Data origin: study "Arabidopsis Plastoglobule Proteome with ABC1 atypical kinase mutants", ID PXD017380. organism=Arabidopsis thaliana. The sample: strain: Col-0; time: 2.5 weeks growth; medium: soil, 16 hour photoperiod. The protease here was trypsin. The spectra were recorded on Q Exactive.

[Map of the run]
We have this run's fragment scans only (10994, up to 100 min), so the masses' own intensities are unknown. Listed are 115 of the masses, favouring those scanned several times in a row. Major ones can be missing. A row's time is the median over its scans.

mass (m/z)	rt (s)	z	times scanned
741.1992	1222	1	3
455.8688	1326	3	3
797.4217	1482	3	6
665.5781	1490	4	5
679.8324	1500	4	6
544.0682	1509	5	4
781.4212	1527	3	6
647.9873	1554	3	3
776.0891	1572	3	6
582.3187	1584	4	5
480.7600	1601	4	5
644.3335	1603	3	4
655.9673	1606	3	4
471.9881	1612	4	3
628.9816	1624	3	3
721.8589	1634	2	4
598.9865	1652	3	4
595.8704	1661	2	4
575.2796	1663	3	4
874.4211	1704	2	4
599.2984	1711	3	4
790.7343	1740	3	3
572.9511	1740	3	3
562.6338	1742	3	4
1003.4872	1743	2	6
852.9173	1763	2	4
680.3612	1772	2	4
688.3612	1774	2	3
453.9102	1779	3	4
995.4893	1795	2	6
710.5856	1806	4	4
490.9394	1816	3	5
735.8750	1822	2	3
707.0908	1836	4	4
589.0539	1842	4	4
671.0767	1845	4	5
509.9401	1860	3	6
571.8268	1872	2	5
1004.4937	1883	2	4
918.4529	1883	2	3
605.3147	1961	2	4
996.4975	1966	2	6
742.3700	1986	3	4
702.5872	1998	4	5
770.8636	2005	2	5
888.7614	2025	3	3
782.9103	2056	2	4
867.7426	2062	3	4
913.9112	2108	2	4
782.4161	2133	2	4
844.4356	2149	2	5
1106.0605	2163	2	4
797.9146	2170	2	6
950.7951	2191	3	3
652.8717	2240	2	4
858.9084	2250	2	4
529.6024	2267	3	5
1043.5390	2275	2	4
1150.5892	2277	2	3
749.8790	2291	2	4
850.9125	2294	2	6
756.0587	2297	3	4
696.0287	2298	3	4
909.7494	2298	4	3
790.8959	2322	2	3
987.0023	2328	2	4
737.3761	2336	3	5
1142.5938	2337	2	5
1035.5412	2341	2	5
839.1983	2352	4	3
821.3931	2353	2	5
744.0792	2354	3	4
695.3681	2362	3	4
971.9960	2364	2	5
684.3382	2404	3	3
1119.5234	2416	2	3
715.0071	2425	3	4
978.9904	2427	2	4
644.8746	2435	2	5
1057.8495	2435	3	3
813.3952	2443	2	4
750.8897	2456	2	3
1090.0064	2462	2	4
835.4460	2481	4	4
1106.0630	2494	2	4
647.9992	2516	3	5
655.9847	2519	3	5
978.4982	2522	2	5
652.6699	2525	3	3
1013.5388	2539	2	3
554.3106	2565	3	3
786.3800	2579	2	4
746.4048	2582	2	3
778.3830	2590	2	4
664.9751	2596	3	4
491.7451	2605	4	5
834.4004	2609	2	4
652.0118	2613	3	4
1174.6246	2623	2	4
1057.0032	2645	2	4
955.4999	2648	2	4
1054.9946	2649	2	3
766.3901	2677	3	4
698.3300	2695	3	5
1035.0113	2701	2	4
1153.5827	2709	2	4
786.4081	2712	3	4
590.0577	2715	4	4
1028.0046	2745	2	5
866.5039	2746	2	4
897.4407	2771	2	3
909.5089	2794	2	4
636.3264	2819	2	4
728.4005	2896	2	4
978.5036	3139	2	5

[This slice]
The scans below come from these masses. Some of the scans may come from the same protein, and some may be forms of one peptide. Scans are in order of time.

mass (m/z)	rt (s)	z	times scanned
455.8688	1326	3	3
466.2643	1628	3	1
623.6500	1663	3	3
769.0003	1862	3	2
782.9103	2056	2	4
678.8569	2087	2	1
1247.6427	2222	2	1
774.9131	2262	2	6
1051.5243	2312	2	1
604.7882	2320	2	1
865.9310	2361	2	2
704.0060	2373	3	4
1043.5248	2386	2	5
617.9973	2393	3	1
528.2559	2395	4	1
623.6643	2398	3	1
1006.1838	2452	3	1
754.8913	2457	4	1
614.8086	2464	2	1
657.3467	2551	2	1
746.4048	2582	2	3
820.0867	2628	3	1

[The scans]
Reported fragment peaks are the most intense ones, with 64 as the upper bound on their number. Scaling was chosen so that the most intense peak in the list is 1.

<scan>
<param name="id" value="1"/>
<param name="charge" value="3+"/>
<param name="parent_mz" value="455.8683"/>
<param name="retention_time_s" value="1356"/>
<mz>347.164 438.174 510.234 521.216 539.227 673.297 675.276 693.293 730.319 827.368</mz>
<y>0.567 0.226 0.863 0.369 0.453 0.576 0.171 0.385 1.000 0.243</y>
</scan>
Fragment assignments:
| m/z | ion |
|---|---|
| 347.164 | y3 |
| 510.234 | y4 |
| 673.297 | y5 |
| 730.319 | y6 |
| 827.368 | y7 |
| 438.174 | b4 |
| 539.227 | b5 |
| 693.293 | b7 |
| 521.216 | b5-H2O |
| 675.276 | b7-H2O |
Sequences that fit:
1) EHGNTPGYYDGR [0.99]

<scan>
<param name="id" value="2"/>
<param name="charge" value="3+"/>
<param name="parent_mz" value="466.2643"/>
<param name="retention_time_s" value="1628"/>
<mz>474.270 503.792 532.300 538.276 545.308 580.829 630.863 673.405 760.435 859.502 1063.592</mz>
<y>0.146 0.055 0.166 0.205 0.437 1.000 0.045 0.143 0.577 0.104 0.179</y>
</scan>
Fragment assignments:
| m/z | ion |
|---|---|
| 474.270 | y4 |
| 545.308 | y5 |
| 673.405 | y6 |
| 760.435 | y7 |
| 859.502 | y8 |
| 503.792 | y9++ |
| 1063.592 | y10 |
| 532.300 | y10++ |
| 580.829 | y11++ |
| 538.276 | b5 |
Sequences that fit:
1) HVPGFVSKAGELR [0.99]

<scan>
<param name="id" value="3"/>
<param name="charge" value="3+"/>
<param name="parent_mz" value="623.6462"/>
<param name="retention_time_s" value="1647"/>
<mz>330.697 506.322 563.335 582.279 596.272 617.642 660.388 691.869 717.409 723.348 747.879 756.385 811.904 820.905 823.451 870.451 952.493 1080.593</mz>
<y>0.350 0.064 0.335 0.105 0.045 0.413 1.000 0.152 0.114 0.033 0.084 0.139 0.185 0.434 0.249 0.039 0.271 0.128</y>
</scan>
Fragment assignments:
| m/z | ion |
|---|---|
| 563.335 | y5 |
| 660.388 | y6 |
| 330.697 | y6++ |
| 823.451 | y7 |
| 952.493 | y8 |
| 1080.593 | y9 |
| 691.869 | y11++ |
| 756.385 | y12++ |
| 820.905 | y13++ |
| 870.451 | y14++ |
| 747.879 | y12-NH3++ |
| 811.904 | y13-H2O++ |
| 596.272 | b9-H2O++ |
| 617.642 | p-H2O+++ |
Sequences that fit:
1) EVEEC[+57.0215]K[+14.0157]KEYPGAFIR [0.80]
2) EVEEC[+57.0215]KK[+14.0157]EYPGAFIR [0.05]
Localization is not certain.

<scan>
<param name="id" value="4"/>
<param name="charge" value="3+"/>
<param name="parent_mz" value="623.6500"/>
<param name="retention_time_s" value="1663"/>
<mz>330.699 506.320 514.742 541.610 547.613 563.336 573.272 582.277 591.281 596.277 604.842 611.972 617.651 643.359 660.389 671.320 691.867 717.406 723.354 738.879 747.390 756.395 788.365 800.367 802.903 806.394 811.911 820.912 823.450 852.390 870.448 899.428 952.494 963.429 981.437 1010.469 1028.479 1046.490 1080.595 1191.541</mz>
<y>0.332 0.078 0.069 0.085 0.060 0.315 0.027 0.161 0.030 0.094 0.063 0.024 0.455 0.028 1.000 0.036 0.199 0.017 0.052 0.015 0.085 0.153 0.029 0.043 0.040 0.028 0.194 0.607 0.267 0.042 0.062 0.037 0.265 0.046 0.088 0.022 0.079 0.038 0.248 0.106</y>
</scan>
Fragment assignments:
| m/z | ion |
|---|---|
| 506.320 | y4 |
| 563.336 | y5 |
| 660.389 | y6 |
| 330.699 | y6++ |
| 823.450 | y7 |
| 952.494 | y8 |
| 1080.595 | y9 |
| 604.842 | y10++ |
| 691.867 | y11++ |
| 756.395 | y12++ |
| 820.912 | y13++ |
| 547.613 | y13+++ |
| 870.448 | y14++ |
| 1046.490 | b8 |
| 643.359 | y6-NH3 |
| 747.390 | y12-H2O++ |
| 811.911 | y13-H2O++ |
| 899.428 | b7-H2O |
| 1028.479 | b8-H2O |
| 514.742 | b8-H2O++ |
| 1191.541 | b9-H2O |
| 596.277 | b9-H2O++ |
| 617.651 | p-H2O+++ |
Sequences that fit:
1) EVEEC[+71.0371]KKEYPGAFIR [0.90]

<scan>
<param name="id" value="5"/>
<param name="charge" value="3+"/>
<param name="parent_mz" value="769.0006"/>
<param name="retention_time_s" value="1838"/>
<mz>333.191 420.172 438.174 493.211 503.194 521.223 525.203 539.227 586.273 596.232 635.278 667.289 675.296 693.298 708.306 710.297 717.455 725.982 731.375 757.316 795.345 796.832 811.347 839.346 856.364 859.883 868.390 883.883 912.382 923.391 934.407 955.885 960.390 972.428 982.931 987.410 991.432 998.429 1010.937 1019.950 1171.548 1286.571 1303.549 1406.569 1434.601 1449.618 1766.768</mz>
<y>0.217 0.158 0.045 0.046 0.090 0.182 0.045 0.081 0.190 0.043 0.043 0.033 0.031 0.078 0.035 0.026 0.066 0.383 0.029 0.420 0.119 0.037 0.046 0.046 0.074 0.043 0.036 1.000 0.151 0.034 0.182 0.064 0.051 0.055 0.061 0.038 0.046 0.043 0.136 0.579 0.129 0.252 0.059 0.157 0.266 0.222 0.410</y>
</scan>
Compared with scan 1, the neutral mass is about 939.40 Da heavier. Recurring here: that scan's b4, b5 and b7. Moved by the same mass: that scan's y3 to 1286.571 (y9 here), y4 to 1449.618 (y10 here), y7 to 1766.768 (y13 here).
Fragment assignments:
| m/z | ion |
|---|---|
| 333.191 | y2 |
| 795.345 | y5 |
| 1171.548 | y8 |
| 586.273 | y8++ |
| 1286.571 | y9 |
| 1449.618 | y10 |
| 1766.768 | y13 |
| 883.883 | y13++ |
| 934.407 | y14++ |
| 991.432 | y15++ |
| 1019.950 | y16++ |
| 725.982 | y17+++ |
| 438.174 | b4 |
| 539.227 | b5 |
| 693.298 | b7 |
| 856.364 | b8 |
| 596.232 | b11++ |
| 635.278 | y9-NH3++ |
| 982.931 | y15-NH3++ |
| 1010.937 | y16-H2O++ |
| 675.296 | b7-H2O |
| 839.346 | b8-NH3 |
| 420.172 | b8-NH3++ |
Sequences that fit:
1) EHGNTPGYYDGRYWT[+27.9949]M[+15.9949]WK [0.55]
2) EHGNTPGYYDGRYW[+15.9949]T[+27.9949]MWK [0.30]
Localization is not certain.

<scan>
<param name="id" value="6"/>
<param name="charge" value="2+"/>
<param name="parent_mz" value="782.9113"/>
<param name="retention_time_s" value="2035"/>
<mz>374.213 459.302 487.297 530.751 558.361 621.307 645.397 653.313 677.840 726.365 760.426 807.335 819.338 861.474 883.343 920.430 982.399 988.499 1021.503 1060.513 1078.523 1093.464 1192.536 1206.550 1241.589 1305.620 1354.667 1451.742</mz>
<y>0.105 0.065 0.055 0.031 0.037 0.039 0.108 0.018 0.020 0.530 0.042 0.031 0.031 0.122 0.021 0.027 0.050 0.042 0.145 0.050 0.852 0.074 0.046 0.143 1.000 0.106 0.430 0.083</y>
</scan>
Fragment assignments: no ion series assigned
Sequences that fit: unidentified

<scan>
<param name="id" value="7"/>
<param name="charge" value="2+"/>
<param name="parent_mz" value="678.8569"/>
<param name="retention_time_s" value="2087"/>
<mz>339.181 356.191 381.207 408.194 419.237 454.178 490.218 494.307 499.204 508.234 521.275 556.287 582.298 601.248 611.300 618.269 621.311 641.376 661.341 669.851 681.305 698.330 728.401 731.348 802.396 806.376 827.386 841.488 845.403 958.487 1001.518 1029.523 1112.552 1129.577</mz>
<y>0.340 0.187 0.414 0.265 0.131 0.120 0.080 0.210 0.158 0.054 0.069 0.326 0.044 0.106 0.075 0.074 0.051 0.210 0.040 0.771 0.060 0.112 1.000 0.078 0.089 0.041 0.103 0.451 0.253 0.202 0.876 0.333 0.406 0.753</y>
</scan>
Fragment assignments:
| m/z | ion |
|---|---|
| 381.207 | y3 |
| 494.307 | y4 |
| 641.376 | y5 |
| 728.401 | y6 |
| 841.488 | y7 |
| 1001.518 | y8 |
| 1129.577 | y9 |
| 356.191 | b3 |
| 1112.552 | y9-NH3 |
| 556.287 | y9-H2O++ |
| 499.204 | b4-NH3 |
| 611.300 | b5-H2O |
| 698.330 | b6-H2O |
| 845.403 | b7-H2O |
| 958.487 | b8-H2O |
| 1029.523 | b9-H2O |
| 669.851 | p-H2O++ |
Sequences that fit:
1) QVQC[+57.0215]ISFIAYK [0.99]

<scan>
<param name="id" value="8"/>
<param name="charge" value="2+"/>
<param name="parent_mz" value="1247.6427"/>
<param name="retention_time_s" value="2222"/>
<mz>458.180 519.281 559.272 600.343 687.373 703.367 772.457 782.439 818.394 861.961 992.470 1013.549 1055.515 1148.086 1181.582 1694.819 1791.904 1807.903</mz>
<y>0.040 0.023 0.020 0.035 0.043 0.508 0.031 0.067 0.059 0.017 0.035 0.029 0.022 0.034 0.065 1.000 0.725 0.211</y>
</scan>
Fragment assignments:
| m/z | ion |
|---|---|
| 519.281 | y5 |
| 703.367 | y7 |
| 818.394 | y8 |
| 1181.582 | y11 |
| 1694.819 | y16 |
| 1807.903 | y17 |
| 559.272 | b6 |
| 687.373 | b7 |
| 1791.904 | b17 |
| 782.439 | b8-H2O |
Sequences that fit:
1) SISVGDKLPDSTLSYLDPSTGDVK [0.90]

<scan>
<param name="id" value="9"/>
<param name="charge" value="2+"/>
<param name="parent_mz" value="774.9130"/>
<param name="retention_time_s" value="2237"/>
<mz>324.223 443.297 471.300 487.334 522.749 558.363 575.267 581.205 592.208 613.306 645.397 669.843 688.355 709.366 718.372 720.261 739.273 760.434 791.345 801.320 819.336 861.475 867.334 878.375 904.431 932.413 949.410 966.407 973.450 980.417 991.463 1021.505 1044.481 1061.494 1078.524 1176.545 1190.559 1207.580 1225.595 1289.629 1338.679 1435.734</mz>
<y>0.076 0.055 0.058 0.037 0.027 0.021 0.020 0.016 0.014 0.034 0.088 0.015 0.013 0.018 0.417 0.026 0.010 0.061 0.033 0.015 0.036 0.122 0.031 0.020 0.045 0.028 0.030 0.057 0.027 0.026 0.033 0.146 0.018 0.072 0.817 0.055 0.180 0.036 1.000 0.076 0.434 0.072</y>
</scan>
Fragment assignments:
| m/z | ion |
|---|---|
| 558.363 | y5 |
| 645.397 | y6 |
| 861.475 | y8 |
| 1021.505 | y9 |
| 1078.524 | y10 |
| 1225.595 | y11 |
| 613.306 | y11++ |
| 1338.679 | y12 |
| 669.843 | y12++ |
| 1435.734 | y13 |
| 718.372 | y13++ |
| 471.300 | b4 |
| 688.355 | b6 |
| 904.431 | b8 |
| 991.463 | b9 |
| 1190.559 | b11 |
| 1289.629 | b12 |
| 1061.494 | y10-NH3 |
| 1207.580 | y11-H2O |
| 709.366 | y13-H2O++ |
| 973.450 | b9-H2O |
| 1044.481 | b10-H2O |
| 575.267 | internal PLFGC[+57.0215] |
Sequences that fit:
1) LPLFGC[+57.0215]TDSAQVLK [0.99]

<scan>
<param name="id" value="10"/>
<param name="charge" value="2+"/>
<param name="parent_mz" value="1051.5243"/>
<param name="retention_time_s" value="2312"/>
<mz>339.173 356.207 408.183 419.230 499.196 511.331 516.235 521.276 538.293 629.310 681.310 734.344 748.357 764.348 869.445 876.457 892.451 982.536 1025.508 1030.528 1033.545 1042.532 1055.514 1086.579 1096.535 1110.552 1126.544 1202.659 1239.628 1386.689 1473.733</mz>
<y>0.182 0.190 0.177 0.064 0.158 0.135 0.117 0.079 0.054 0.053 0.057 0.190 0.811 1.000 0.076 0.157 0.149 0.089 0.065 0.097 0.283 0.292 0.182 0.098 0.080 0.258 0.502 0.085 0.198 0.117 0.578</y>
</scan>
Fragment assignments:
| m/z | ion |
|---|---|
| 764.348 | y7 |
| 892.451 | y8 |
| 1055.514 | y9 |
| 1126.544 | y10 |
| 1239.628 | y11 |
| 1386.689 | y12 |
| 1473.733 | y13 |
| 629.310 | b5 |
| 499.196 | b4-NH3 |
| 419.230 | internal SFIA |
Sequences that fit:
1) QVQC[+57.0215]ISFIAYKP[+15.9949]PSFTEA [0.20]
2) QVQC[+57.0215]ISFIAYKPP[+15.9949]SFTEA [0.20]
Localization is not certain.

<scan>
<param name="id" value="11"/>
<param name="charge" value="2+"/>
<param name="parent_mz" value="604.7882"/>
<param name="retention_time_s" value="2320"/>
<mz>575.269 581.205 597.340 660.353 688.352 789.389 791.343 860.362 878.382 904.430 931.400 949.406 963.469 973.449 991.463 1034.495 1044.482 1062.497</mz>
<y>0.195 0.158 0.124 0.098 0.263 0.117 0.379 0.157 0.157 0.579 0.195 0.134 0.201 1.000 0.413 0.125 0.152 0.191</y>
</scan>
Compared with scan 9, the neutral mass is about 340.25 Da lighter. Recurring here: scan 9's b6, b8 and b9.
Fragment assignments:
| m/z | ion |
|---|---|
| 688.352 | b6 |
| 789.389 | b7 |
| 904.430 | b8 |
| 991.463 | b9 |
| 1062.497 | b10 |
| 973.449 | b9-H2O |
| 1044.482 | b10-H2O |
| 660.353 | a6 |
| 963.469 | a9 |
| 575.269 | internal PLFGC[+57.0215] |
Sequences that fit:
1) LPLFGC[+57.0215]TDSAQ [0.95]

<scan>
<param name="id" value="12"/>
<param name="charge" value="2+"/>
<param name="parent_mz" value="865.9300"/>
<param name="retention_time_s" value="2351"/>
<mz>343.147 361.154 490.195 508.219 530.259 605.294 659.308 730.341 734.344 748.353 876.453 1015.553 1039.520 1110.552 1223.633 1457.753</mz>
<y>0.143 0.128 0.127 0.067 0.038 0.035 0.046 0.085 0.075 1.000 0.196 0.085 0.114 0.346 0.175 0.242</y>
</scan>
Fragment assignments:
| m/z | ion |
|---|---|
| 748.353 | y7 |
| 876.453 | y8 |
| 1039.520 | y9 |
| 1110.552 | y10 |
| 1223.633 | y11 |
| 1457.753 | y13 |
| 361.154 | b3 |
| 508.219 | b4 |
| 730.341 | y7-H2O |
| 343.147 | b3-H2O |
| 530.259 | internal PPSFT |
| 659.308 | internal PPSFTE |
Sequences that fit:
1) C[+57.0215]ISFIAYKPPSFTEA [0.99]

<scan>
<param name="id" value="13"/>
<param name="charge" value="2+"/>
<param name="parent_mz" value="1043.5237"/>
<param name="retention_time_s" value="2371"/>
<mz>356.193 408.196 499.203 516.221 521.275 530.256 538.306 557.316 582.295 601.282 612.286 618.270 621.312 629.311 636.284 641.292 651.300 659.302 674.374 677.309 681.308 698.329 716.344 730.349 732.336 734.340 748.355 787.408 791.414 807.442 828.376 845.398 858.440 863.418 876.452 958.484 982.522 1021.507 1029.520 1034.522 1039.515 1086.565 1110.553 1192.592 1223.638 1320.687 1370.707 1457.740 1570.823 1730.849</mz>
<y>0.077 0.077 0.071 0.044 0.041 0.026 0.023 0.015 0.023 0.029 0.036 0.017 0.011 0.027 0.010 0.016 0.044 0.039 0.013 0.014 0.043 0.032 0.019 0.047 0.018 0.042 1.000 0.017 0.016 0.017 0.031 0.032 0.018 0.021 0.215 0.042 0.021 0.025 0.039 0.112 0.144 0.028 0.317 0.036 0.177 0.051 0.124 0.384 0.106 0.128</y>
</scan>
Compared with scan 12, the neutral mass is about 355.19 Da heavier. Shared peaks include scan 12's y7, y8, y9, y10, y11 and y13. Shifted by that mass: scan 12's b3 to 716.344 (b6 here), b4 to 863.418 (b7 here).
Fragment assignments:
| m/z | ion |
|---|---|
| 651.300 | y6 |
| 748.355 | y7 |
| 876.452 | y8 |
| 1039.515 | y9 |
| 1110.553 | y10 |
| 1223.638 | y11 |
| 1370.707 | y12 |
| 1457.740 | y13 |
| 1570.823 | y14 |
| 1730.849 | y15 |
| 356.193 | b3 |
| 516.221 | b4 |
| 629.311 | b5 |
| 716.344 | b6 |
| 863.418 | b7 |
| 730.349 | y7-H2O |
| 858.440 | y8-H2O |
| 1021.507 | y9-H2O |
| 499.203 | b4-NH3 |
| 612.286 | b5-NH3 |
| 698.329 | b6-H2O |
| 845.398 | b7-H2O |
| 958.484 | b8-H2O |
| 1029.520 | b9-H2O |
| 1192.592 | b10-H2O |
| 1320.687 | b11-H2O |
| 1034.522 | p-H2O++ |
| 659.302 | internal PPSFTE |
Sequences that fit:
1) QVQC[+57.0215]ISFIAYKPPSFTEA [0.99]

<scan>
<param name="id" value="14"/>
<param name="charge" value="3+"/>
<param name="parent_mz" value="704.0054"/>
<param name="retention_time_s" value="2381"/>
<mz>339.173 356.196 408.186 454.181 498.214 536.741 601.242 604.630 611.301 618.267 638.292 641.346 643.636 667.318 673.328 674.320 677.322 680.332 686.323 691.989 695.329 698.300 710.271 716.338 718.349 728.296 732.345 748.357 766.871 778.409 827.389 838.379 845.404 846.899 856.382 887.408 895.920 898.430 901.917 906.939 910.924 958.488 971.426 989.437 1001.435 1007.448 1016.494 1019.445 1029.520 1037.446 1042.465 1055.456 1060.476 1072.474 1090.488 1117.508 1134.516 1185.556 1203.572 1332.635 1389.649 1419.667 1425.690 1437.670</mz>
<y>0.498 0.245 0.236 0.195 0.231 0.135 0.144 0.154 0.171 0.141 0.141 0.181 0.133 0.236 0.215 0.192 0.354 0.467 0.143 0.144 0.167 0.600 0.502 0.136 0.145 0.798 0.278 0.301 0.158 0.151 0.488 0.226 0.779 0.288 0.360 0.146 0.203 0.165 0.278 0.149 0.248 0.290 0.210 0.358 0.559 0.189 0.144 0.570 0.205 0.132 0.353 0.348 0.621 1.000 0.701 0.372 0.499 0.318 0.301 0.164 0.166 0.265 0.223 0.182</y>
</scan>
Fragment assignments: no ion series assigned
Sequences that fit: not identified

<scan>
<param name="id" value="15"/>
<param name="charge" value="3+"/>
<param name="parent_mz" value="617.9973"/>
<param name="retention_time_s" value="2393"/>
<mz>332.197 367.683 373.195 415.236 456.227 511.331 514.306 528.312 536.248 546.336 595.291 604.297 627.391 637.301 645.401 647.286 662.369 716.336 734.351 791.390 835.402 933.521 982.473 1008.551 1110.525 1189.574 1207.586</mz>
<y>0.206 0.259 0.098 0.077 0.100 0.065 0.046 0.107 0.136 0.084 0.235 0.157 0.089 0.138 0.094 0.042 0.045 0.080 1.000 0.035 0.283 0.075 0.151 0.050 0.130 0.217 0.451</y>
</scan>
Fragment assignments:
| m/z | ion |
|---|---|
| 536.248 | y4 |
| 637.301 | y5 |
| 734.351 | y6 |
| 367.683 | y6++ |
| 835.402 | y7 |
| 982.473 | y8 |
| 1110.525 | y10 |
| 1207.586 | y11 |
| 604.297 | y11++ |
| 546.336 | b5 |
| 645.401 | b6 |
| 716.336 | y6-H2O |
| 1189.574 | y11-H2O |
| 595.291 | y11-H2O++ |
| 627.391 | b6-H2O |
| 332.197 | internal LFA |
| 415.236 | internal FAVP |
Sequences that fit:
1) TILFAVPGAFTPTC[+71.0371]SQK [0.70]

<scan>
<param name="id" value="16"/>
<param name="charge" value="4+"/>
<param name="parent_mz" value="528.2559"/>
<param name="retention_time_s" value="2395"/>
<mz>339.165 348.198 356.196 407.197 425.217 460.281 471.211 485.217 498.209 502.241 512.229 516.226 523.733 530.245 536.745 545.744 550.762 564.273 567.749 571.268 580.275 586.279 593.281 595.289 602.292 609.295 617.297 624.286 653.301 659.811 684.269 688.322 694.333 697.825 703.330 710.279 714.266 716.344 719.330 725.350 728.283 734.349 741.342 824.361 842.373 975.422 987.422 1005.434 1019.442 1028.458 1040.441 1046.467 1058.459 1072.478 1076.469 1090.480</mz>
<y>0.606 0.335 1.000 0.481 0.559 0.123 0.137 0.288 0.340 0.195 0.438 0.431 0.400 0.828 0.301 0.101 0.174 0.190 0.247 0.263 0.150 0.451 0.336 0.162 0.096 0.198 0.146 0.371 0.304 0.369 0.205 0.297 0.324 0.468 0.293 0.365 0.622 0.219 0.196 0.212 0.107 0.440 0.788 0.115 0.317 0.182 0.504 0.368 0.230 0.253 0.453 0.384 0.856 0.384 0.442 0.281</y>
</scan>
Fragment assignments:
| m/z | ion |
|---|---|
| 567.749 | y10++ |
| 624.286 | y11++ |
| 697.825 | y12++ |
| 741.342 | y13++ |
| 356.196 | b3 |
| 516.226 | b4 |
| 716.344 | b6 |
| 523.733 | y9-NH3++ |
| 339.165 | b3-NH3 |
| 498.209 | b4-H2O |
Sequences that fit:
1) QVQC[+57.0215]ISFIAYKPPSFTEA + an aluminium ion in place of three protons (+23.958 Da) (site open) [0.40]

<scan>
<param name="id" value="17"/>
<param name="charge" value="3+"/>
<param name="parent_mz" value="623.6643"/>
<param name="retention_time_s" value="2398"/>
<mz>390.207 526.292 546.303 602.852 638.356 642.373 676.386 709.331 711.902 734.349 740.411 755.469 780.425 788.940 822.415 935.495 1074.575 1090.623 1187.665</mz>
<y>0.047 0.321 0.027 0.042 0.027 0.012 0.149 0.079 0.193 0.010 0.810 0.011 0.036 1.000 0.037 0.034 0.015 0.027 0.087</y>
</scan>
Fragment assignments:
| m/z | ion |
|---|---|
| 390.207 | y3 |
| 709.331 | y6 |
| 822.415 | y7 |
| 935.495 | y8 |
| 546.303 | y9++ |
| 602.852 | y10++ |
| 676.386 | y11++ |
| 711.902 | y12++ |
| 740.411 | y13++ |
| 788.940 | y14++ |
| 526.292 | y14+++ |
| 1074.575 | y9-NH3 |
| 1187.665 | y10-NH3 |
| 780.425 | y14-NH3++ |
| 642.373 | internal PGAFIR |
Sequences that fit:
1) EYPGAFIRIIGFDNTR [0.99]

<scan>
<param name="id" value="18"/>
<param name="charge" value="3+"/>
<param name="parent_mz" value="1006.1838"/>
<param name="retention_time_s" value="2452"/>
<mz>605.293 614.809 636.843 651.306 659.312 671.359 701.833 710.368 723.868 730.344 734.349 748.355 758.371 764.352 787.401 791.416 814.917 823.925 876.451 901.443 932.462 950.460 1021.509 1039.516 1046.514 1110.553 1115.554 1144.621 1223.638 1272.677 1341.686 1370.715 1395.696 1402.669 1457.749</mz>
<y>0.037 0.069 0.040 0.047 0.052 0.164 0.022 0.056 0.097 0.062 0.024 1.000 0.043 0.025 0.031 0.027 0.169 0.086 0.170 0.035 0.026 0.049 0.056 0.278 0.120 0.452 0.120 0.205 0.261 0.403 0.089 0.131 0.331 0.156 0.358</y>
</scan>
Fragment assignments:
| m/z | ion |
|---|---|
| 651.306 | y6 |
| 748.355 | y7 |
| 876.451 | y8 |
| 1039.516 | y9 |
| 1110.553 | y10 |
| 1223.638 | y11 |
| 1370.715 | y12 |
| 1457.749 | y13 |
| 1395.696 | y24++ |
| 1144.621 | b10 |
| 1272.677 | b11 |
| 636.843 | b11++ |
| 723.868 | b12++ |
| 823.925 | b14++ |
| 730.344 | y7-H2O |
| 1021.509 | y9-H2O |
| 814.917 | b14-H2O++ |
| 659.312 | internal PPSFTE |
Sequences that fit:
1) IIGFDNTRQVQC[+71.0371]ISFIAYKPPSFTEA [0.40]

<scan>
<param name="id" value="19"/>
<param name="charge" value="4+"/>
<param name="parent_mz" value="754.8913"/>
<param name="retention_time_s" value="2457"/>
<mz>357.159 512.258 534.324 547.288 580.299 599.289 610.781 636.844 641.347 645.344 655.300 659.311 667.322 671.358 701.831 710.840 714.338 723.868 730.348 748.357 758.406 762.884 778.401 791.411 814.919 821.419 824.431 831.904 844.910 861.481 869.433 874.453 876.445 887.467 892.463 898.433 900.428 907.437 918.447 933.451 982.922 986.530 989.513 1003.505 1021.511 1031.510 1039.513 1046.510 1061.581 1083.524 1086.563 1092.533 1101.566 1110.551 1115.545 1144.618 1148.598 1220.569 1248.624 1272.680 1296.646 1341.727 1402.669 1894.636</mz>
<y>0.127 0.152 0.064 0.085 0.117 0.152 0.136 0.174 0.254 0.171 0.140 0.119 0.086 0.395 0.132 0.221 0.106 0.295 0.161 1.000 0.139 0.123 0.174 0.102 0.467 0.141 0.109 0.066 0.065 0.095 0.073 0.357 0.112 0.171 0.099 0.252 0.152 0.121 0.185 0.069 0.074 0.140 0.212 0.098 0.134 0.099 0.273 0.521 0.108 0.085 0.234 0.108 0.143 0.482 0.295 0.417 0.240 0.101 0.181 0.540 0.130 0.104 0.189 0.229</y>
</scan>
Fragment assignments:
| m/z | ion |
|---|---|
| 748.357 | y7 |
| 876.445 | y8 |
| 1039.513 | y9 |
| 1110.551 | y10 |
| 824.431 | y21+++ |
| 1144.618 | b10 |
| 1272.680 | b11 |
| 636.844 | b11++ |
| 723.868 | b12++ |
| 989.513 | b17++ |
| 730.348 | y7-H2O |
| 1021.511 | y9-H2O |
| 1092.533 | y10-H2O |
| 814.919 | b14-H2O++ |
| 659.311 | internal PPSFTE |
Sequences that fit:
1) IIGFDNTRQVQC[+71.0371]ISFIAYKPPSFTEA [0.40]

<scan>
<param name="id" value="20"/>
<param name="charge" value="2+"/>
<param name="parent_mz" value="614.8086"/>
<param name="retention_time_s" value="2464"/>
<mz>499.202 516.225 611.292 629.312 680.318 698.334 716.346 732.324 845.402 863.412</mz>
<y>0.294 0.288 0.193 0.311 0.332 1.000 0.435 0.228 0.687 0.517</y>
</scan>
Against scan 13, the neutral mass is about 857.43 Da lighter. The peaks in common include scan 13's b4, b5, b6 and b7.
Fragment assignments:
| m/z | ion |
|---|---|
| 516.225 | b4 |
| 629.312 | b5 |
| 716.346 | b6 |
| 863.412 | b7 |
| 499.202 | b4-NH3 |
| 611.292 | b5-H2O |
| 698.334 | b6-H2O |
| 845.402 | b7-H2O |
Sequences that fit:
1) QVQC[+57.0215]ISFIAY [0.75]

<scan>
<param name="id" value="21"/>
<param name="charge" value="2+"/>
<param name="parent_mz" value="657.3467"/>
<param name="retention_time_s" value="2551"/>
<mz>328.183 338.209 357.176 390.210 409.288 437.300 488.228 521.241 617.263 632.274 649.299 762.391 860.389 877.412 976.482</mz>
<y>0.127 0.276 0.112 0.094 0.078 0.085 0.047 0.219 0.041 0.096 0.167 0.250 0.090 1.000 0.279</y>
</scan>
Fragment assignments:
| m/z | ion |
|---|---|
| 521.241 | y4 |
| 649.299 | y5 |
| 762.391 | y6 |
| 877.412 | y7 |
| 976.482 | y8 |
| 338.209 | b3 |
| 632.274 | y5-NH3 |
| 860.389 | y7-NH3 |
| 357.176 | internal DLQ |
Sequences that fit:
1) [-17.0265]-QILVDLQMENK [0.99]

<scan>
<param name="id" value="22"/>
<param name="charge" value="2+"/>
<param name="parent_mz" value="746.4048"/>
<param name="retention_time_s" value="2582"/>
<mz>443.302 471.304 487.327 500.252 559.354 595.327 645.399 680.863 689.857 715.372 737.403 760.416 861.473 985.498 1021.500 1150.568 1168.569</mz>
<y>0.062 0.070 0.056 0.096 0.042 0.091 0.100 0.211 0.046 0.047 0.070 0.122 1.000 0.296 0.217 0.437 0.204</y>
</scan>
Against scan 9, the neutral mass is about 57.02 Da lighter. Recurring here: scan 9's b4, y6 and y8. Shifted by that mass, divided by the ion's charge: scan 9's y10 to 1021.500, y11 to 1168.569, y13++ to 689.857.
Fragment assignments:
| m/z | ion |
|---|---|
| 487.327 | y4 |
| 645.399 | y6 |
| 760.416 | y7 |
| 861.473 | y8 |
| 1021.500 | y10 |
| 1168.569 | y11 |
| 689.857 | y13++ |
| 471.304 | b4 |
| 1150.568 | y11-H2O |
| 680.863 | y13-H2O++ |
| 443.302 | a4 |
| 737.403 | p-H2O++ |
Sequences that fit:
1) LPLFGCTDSAQVLK [0.99]

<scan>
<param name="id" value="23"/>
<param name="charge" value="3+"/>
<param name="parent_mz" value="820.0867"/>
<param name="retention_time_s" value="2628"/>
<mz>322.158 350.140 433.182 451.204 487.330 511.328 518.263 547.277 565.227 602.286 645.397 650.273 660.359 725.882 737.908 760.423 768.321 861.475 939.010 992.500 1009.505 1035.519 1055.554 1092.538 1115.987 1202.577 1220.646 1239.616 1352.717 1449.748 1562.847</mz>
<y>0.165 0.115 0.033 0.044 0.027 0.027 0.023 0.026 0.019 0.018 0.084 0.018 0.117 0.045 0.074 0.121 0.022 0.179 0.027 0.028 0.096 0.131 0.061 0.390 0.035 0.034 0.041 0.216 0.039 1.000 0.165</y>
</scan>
Relative to scan 22, this peptide measures about 966.44 Da heavier. The peaks in common include that scan's y4, y6, y7 and y8.
Fragment assignments:
| m/z | ion |
|---|---|
| 487.330 | y4 |
| 645.397 | y6 |
| 760.423 | y7 |
| 861.475 | y8 |
| 1035.519 | y9 |
| 518.263 | y9++ |
| 1092.538 | y10 |
| 1239.616 | y11 |
| 1352.717 | y12 |
| 1449.748 | y13 |
| 1562.847 | y14 |
| 939.010 | y16++ |
| 451.204 | b3 |
| 768.321 | b5 |
| 1009.505 | b7 |
| 322.158 | a2 |
| 547.277 | internal TMWK |
Sequences that fit:
1) YWTMWKLPLFGC[+71.0371]TDSAQVLK [0.90]

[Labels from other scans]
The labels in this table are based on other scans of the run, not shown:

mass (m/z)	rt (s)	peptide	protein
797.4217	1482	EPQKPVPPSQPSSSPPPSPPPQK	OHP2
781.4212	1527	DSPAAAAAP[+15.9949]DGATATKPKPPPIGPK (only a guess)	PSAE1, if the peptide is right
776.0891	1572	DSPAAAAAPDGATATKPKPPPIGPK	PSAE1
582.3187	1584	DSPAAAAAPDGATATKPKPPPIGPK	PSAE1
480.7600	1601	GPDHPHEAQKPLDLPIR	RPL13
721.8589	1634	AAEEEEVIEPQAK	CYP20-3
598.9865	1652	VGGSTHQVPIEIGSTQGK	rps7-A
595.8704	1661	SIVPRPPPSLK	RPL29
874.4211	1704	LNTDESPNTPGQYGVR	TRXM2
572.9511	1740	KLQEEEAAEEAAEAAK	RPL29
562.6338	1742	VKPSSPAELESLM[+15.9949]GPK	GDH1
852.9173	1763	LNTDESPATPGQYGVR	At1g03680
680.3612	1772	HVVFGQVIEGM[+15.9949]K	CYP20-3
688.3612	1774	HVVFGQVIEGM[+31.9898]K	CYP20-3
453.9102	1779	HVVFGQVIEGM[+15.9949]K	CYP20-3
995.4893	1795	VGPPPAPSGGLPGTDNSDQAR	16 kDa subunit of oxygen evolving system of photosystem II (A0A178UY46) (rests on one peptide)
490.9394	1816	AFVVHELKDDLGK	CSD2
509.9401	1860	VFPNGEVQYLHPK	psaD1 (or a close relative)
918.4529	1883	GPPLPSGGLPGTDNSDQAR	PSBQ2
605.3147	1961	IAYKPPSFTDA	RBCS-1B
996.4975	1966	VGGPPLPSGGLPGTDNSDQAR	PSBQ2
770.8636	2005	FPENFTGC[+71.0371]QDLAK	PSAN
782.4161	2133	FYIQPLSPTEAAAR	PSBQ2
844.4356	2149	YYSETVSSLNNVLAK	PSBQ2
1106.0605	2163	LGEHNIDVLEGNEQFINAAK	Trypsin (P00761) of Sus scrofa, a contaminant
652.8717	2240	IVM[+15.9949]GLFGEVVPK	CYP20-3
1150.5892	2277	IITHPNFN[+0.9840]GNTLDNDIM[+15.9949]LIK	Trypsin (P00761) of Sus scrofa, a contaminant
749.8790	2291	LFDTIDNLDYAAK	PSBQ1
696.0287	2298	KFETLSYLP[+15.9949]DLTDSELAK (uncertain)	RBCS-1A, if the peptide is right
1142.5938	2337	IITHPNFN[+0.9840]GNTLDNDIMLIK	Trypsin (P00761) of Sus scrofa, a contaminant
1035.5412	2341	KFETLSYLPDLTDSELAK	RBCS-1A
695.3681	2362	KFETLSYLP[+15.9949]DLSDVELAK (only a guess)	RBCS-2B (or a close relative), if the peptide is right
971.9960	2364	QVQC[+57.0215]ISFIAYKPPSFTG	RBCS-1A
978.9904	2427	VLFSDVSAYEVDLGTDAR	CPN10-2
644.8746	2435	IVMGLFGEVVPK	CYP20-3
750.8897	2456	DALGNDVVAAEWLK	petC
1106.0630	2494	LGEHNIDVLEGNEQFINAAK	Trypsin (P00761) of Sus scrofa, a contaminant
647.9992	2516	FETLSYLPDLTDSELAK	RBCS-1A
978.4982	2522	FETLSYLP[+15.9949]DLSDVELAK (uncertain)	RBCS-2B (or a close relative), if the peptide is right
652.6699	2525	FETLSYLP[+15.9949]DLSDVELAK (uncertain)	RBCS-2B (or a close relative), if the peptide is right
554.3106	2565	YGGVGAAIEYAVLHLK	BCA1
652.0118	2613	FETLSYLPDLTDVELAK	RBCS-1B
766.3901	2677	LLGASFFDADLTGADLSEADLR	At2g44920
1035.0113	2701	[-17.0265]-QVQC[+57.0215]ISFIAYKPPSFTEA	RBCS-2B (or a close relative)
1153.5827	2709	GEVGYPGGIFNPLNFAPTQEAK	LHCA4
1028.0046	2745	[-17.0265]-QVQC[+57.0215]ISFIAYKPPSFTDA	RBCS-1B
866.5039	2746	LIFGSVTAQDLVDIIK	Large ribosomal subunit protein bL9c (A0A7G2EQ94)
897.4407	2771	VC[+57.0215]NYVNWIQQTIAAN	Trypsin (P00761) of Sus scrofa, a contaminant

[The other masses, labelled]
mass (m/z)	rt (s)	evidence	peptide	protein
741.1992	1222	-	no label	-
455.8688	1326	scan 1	EHGNTPGYYDGR	RBCS-2B (or a close relative)
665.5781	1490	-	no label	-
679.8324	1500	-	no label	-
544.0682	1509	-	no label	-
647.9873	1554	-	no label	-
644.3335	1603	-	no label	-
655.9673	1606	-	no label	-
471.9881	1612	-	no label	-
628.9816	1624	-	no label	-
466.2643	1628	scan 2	HVPGFVSKAGELR	PRXIIE
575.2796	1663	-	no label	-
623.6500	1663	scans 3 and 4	EVEEC[+71.0371]KKEYPGAFIR	RBCS-2B (or a close relative)
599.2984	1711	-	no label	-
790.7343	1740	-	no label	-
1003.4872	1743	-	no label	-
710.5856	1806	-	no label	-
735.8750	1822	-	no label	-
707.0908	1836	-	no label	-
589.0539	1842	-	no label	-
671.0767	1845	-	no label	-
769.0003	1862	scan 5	EHGNTPGYYDGRYWT[+27.9949]M[+15.9949]WK (site uncertain)	RBCS-2B (or a close relative)
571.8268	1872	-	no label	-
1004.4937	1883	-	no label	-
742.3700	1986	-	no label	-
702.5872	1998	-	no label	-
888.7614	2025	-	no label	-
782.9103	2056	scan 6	no label	-
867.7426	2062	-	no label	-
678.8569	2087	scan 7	QVQC[+57.0215]ISFIAYK	RBCS-2B (or a close relative)
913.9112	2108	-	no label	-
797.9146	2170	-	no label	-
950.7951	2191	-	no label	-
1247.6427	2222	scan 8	SISVGDKLPDSTLSYLDPSTGDVK	PRXIIE
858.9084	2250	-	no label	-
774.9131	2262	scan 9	LPLFGC[+57.0215]TDSAQVLK	RBCS-2B (or a close relative)
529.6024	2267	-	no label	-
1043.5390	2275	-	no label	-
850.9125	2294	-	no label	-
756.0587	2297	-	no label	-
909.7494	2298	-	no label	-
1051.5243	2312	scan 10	QVQC[+57.0215]ISFIAYKP[+15.9949]PSFTEA (only a guess)	RBCS-2B (or a close relative), if the peptide is right
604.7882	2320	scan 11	LPLFGC[+57.0215]TDSAQ	RBCS-2B (or a close relative)
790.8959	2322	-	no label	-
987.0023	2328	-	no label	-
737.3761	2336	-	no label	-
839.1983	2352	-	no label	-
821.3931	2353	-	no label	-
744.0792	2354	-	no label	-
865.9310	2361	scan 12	C[+57.0215]ISFIAYKPPSFTEA	RBCS-2B (or a close relative)
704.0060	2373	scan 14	no label	-
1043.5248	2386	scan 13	QVQC[+57.0215]ISFIAYKPPSFTEA	RBCS-2B (or a close relative)
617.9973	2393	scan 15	TILFAVPGAFTPTC[+71.0371]SQK (uncertain)	PRXIIE, if the peptide is right
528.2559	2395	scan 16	QVQC[+57.0215]ISFIAYKPPSFTEA with an aluminium ion in place of three protons (+23.958 Da) (unlocalised) (only a guess)	RBCS-2B (or a close relative), if the peptide is right
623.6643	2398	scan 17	EYPGAFIRIIGFDNTR	RBCS-2B (or a close relative)
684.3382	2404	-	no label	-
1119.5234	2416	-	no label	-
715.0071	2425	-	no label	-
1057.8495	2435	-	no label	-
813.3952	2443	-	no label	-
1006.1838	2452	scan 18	IIGFDNTRQVQC[+71.0371]ISFIAYKPPSFTEA (only a guess)	RBCS-2B (or a close relative), if the peptide is right
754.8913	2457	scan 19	IIGFDNTRQVQC[+71.0371]ISFIAYKPPSFTEA (only a guess)	RBCS-2B (or a close relative), if the peptide is right
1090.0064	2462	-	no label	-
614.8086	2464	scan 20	QVQC[+57.0215]ISFIAY (uncertain)	RBCS-2B (or a close relative), if the peptide is right
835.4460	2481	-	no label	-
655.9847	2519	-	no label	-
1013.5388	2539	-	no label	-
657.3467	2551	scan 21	[-17.0265]-QILVDLQMENK	RPS13
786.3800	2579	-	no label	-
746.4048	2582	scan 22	LPLFGCTDSAQVLK	RBCS-2B (or a close relative)
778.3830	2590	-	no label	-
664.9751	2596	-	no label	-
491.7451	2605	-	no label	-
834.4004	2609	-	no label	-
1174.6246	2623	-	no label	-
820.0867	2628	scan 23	YWTMWKLPLFGC[+71.0371]TDSAQVLK	RBCS-2B (or a close relative)
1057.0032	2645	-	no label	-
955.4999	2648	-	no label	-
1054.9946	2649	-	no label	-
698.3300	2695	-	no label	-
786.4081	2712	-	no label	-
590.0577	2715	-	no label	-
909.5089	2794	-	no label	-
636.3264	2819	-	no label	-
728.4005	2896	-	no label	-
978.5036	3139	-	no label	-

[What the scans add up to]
- Scans 1, 3, 4, 5, 7, 9, 11, 12, 13, 17, 22 and 23: 10 peptides of Ribulose bisphosphate carboxylase small subunit 2B, chloroplastic (RBCS-2B, P10797). These scans cover residues 109-181 of its 181 residues. Each could also come from a close relative. Scans 10, 16, 18, 19 and 20 may belong here too.
- Scans 2 and 8: 2 peptides of Peroxiredoxin-2E, chloroplastic (PRXIIE, Q949U7). These scans cover residues 72-95 and 125-137 of its 234 residues. Scan 15 may belong here too.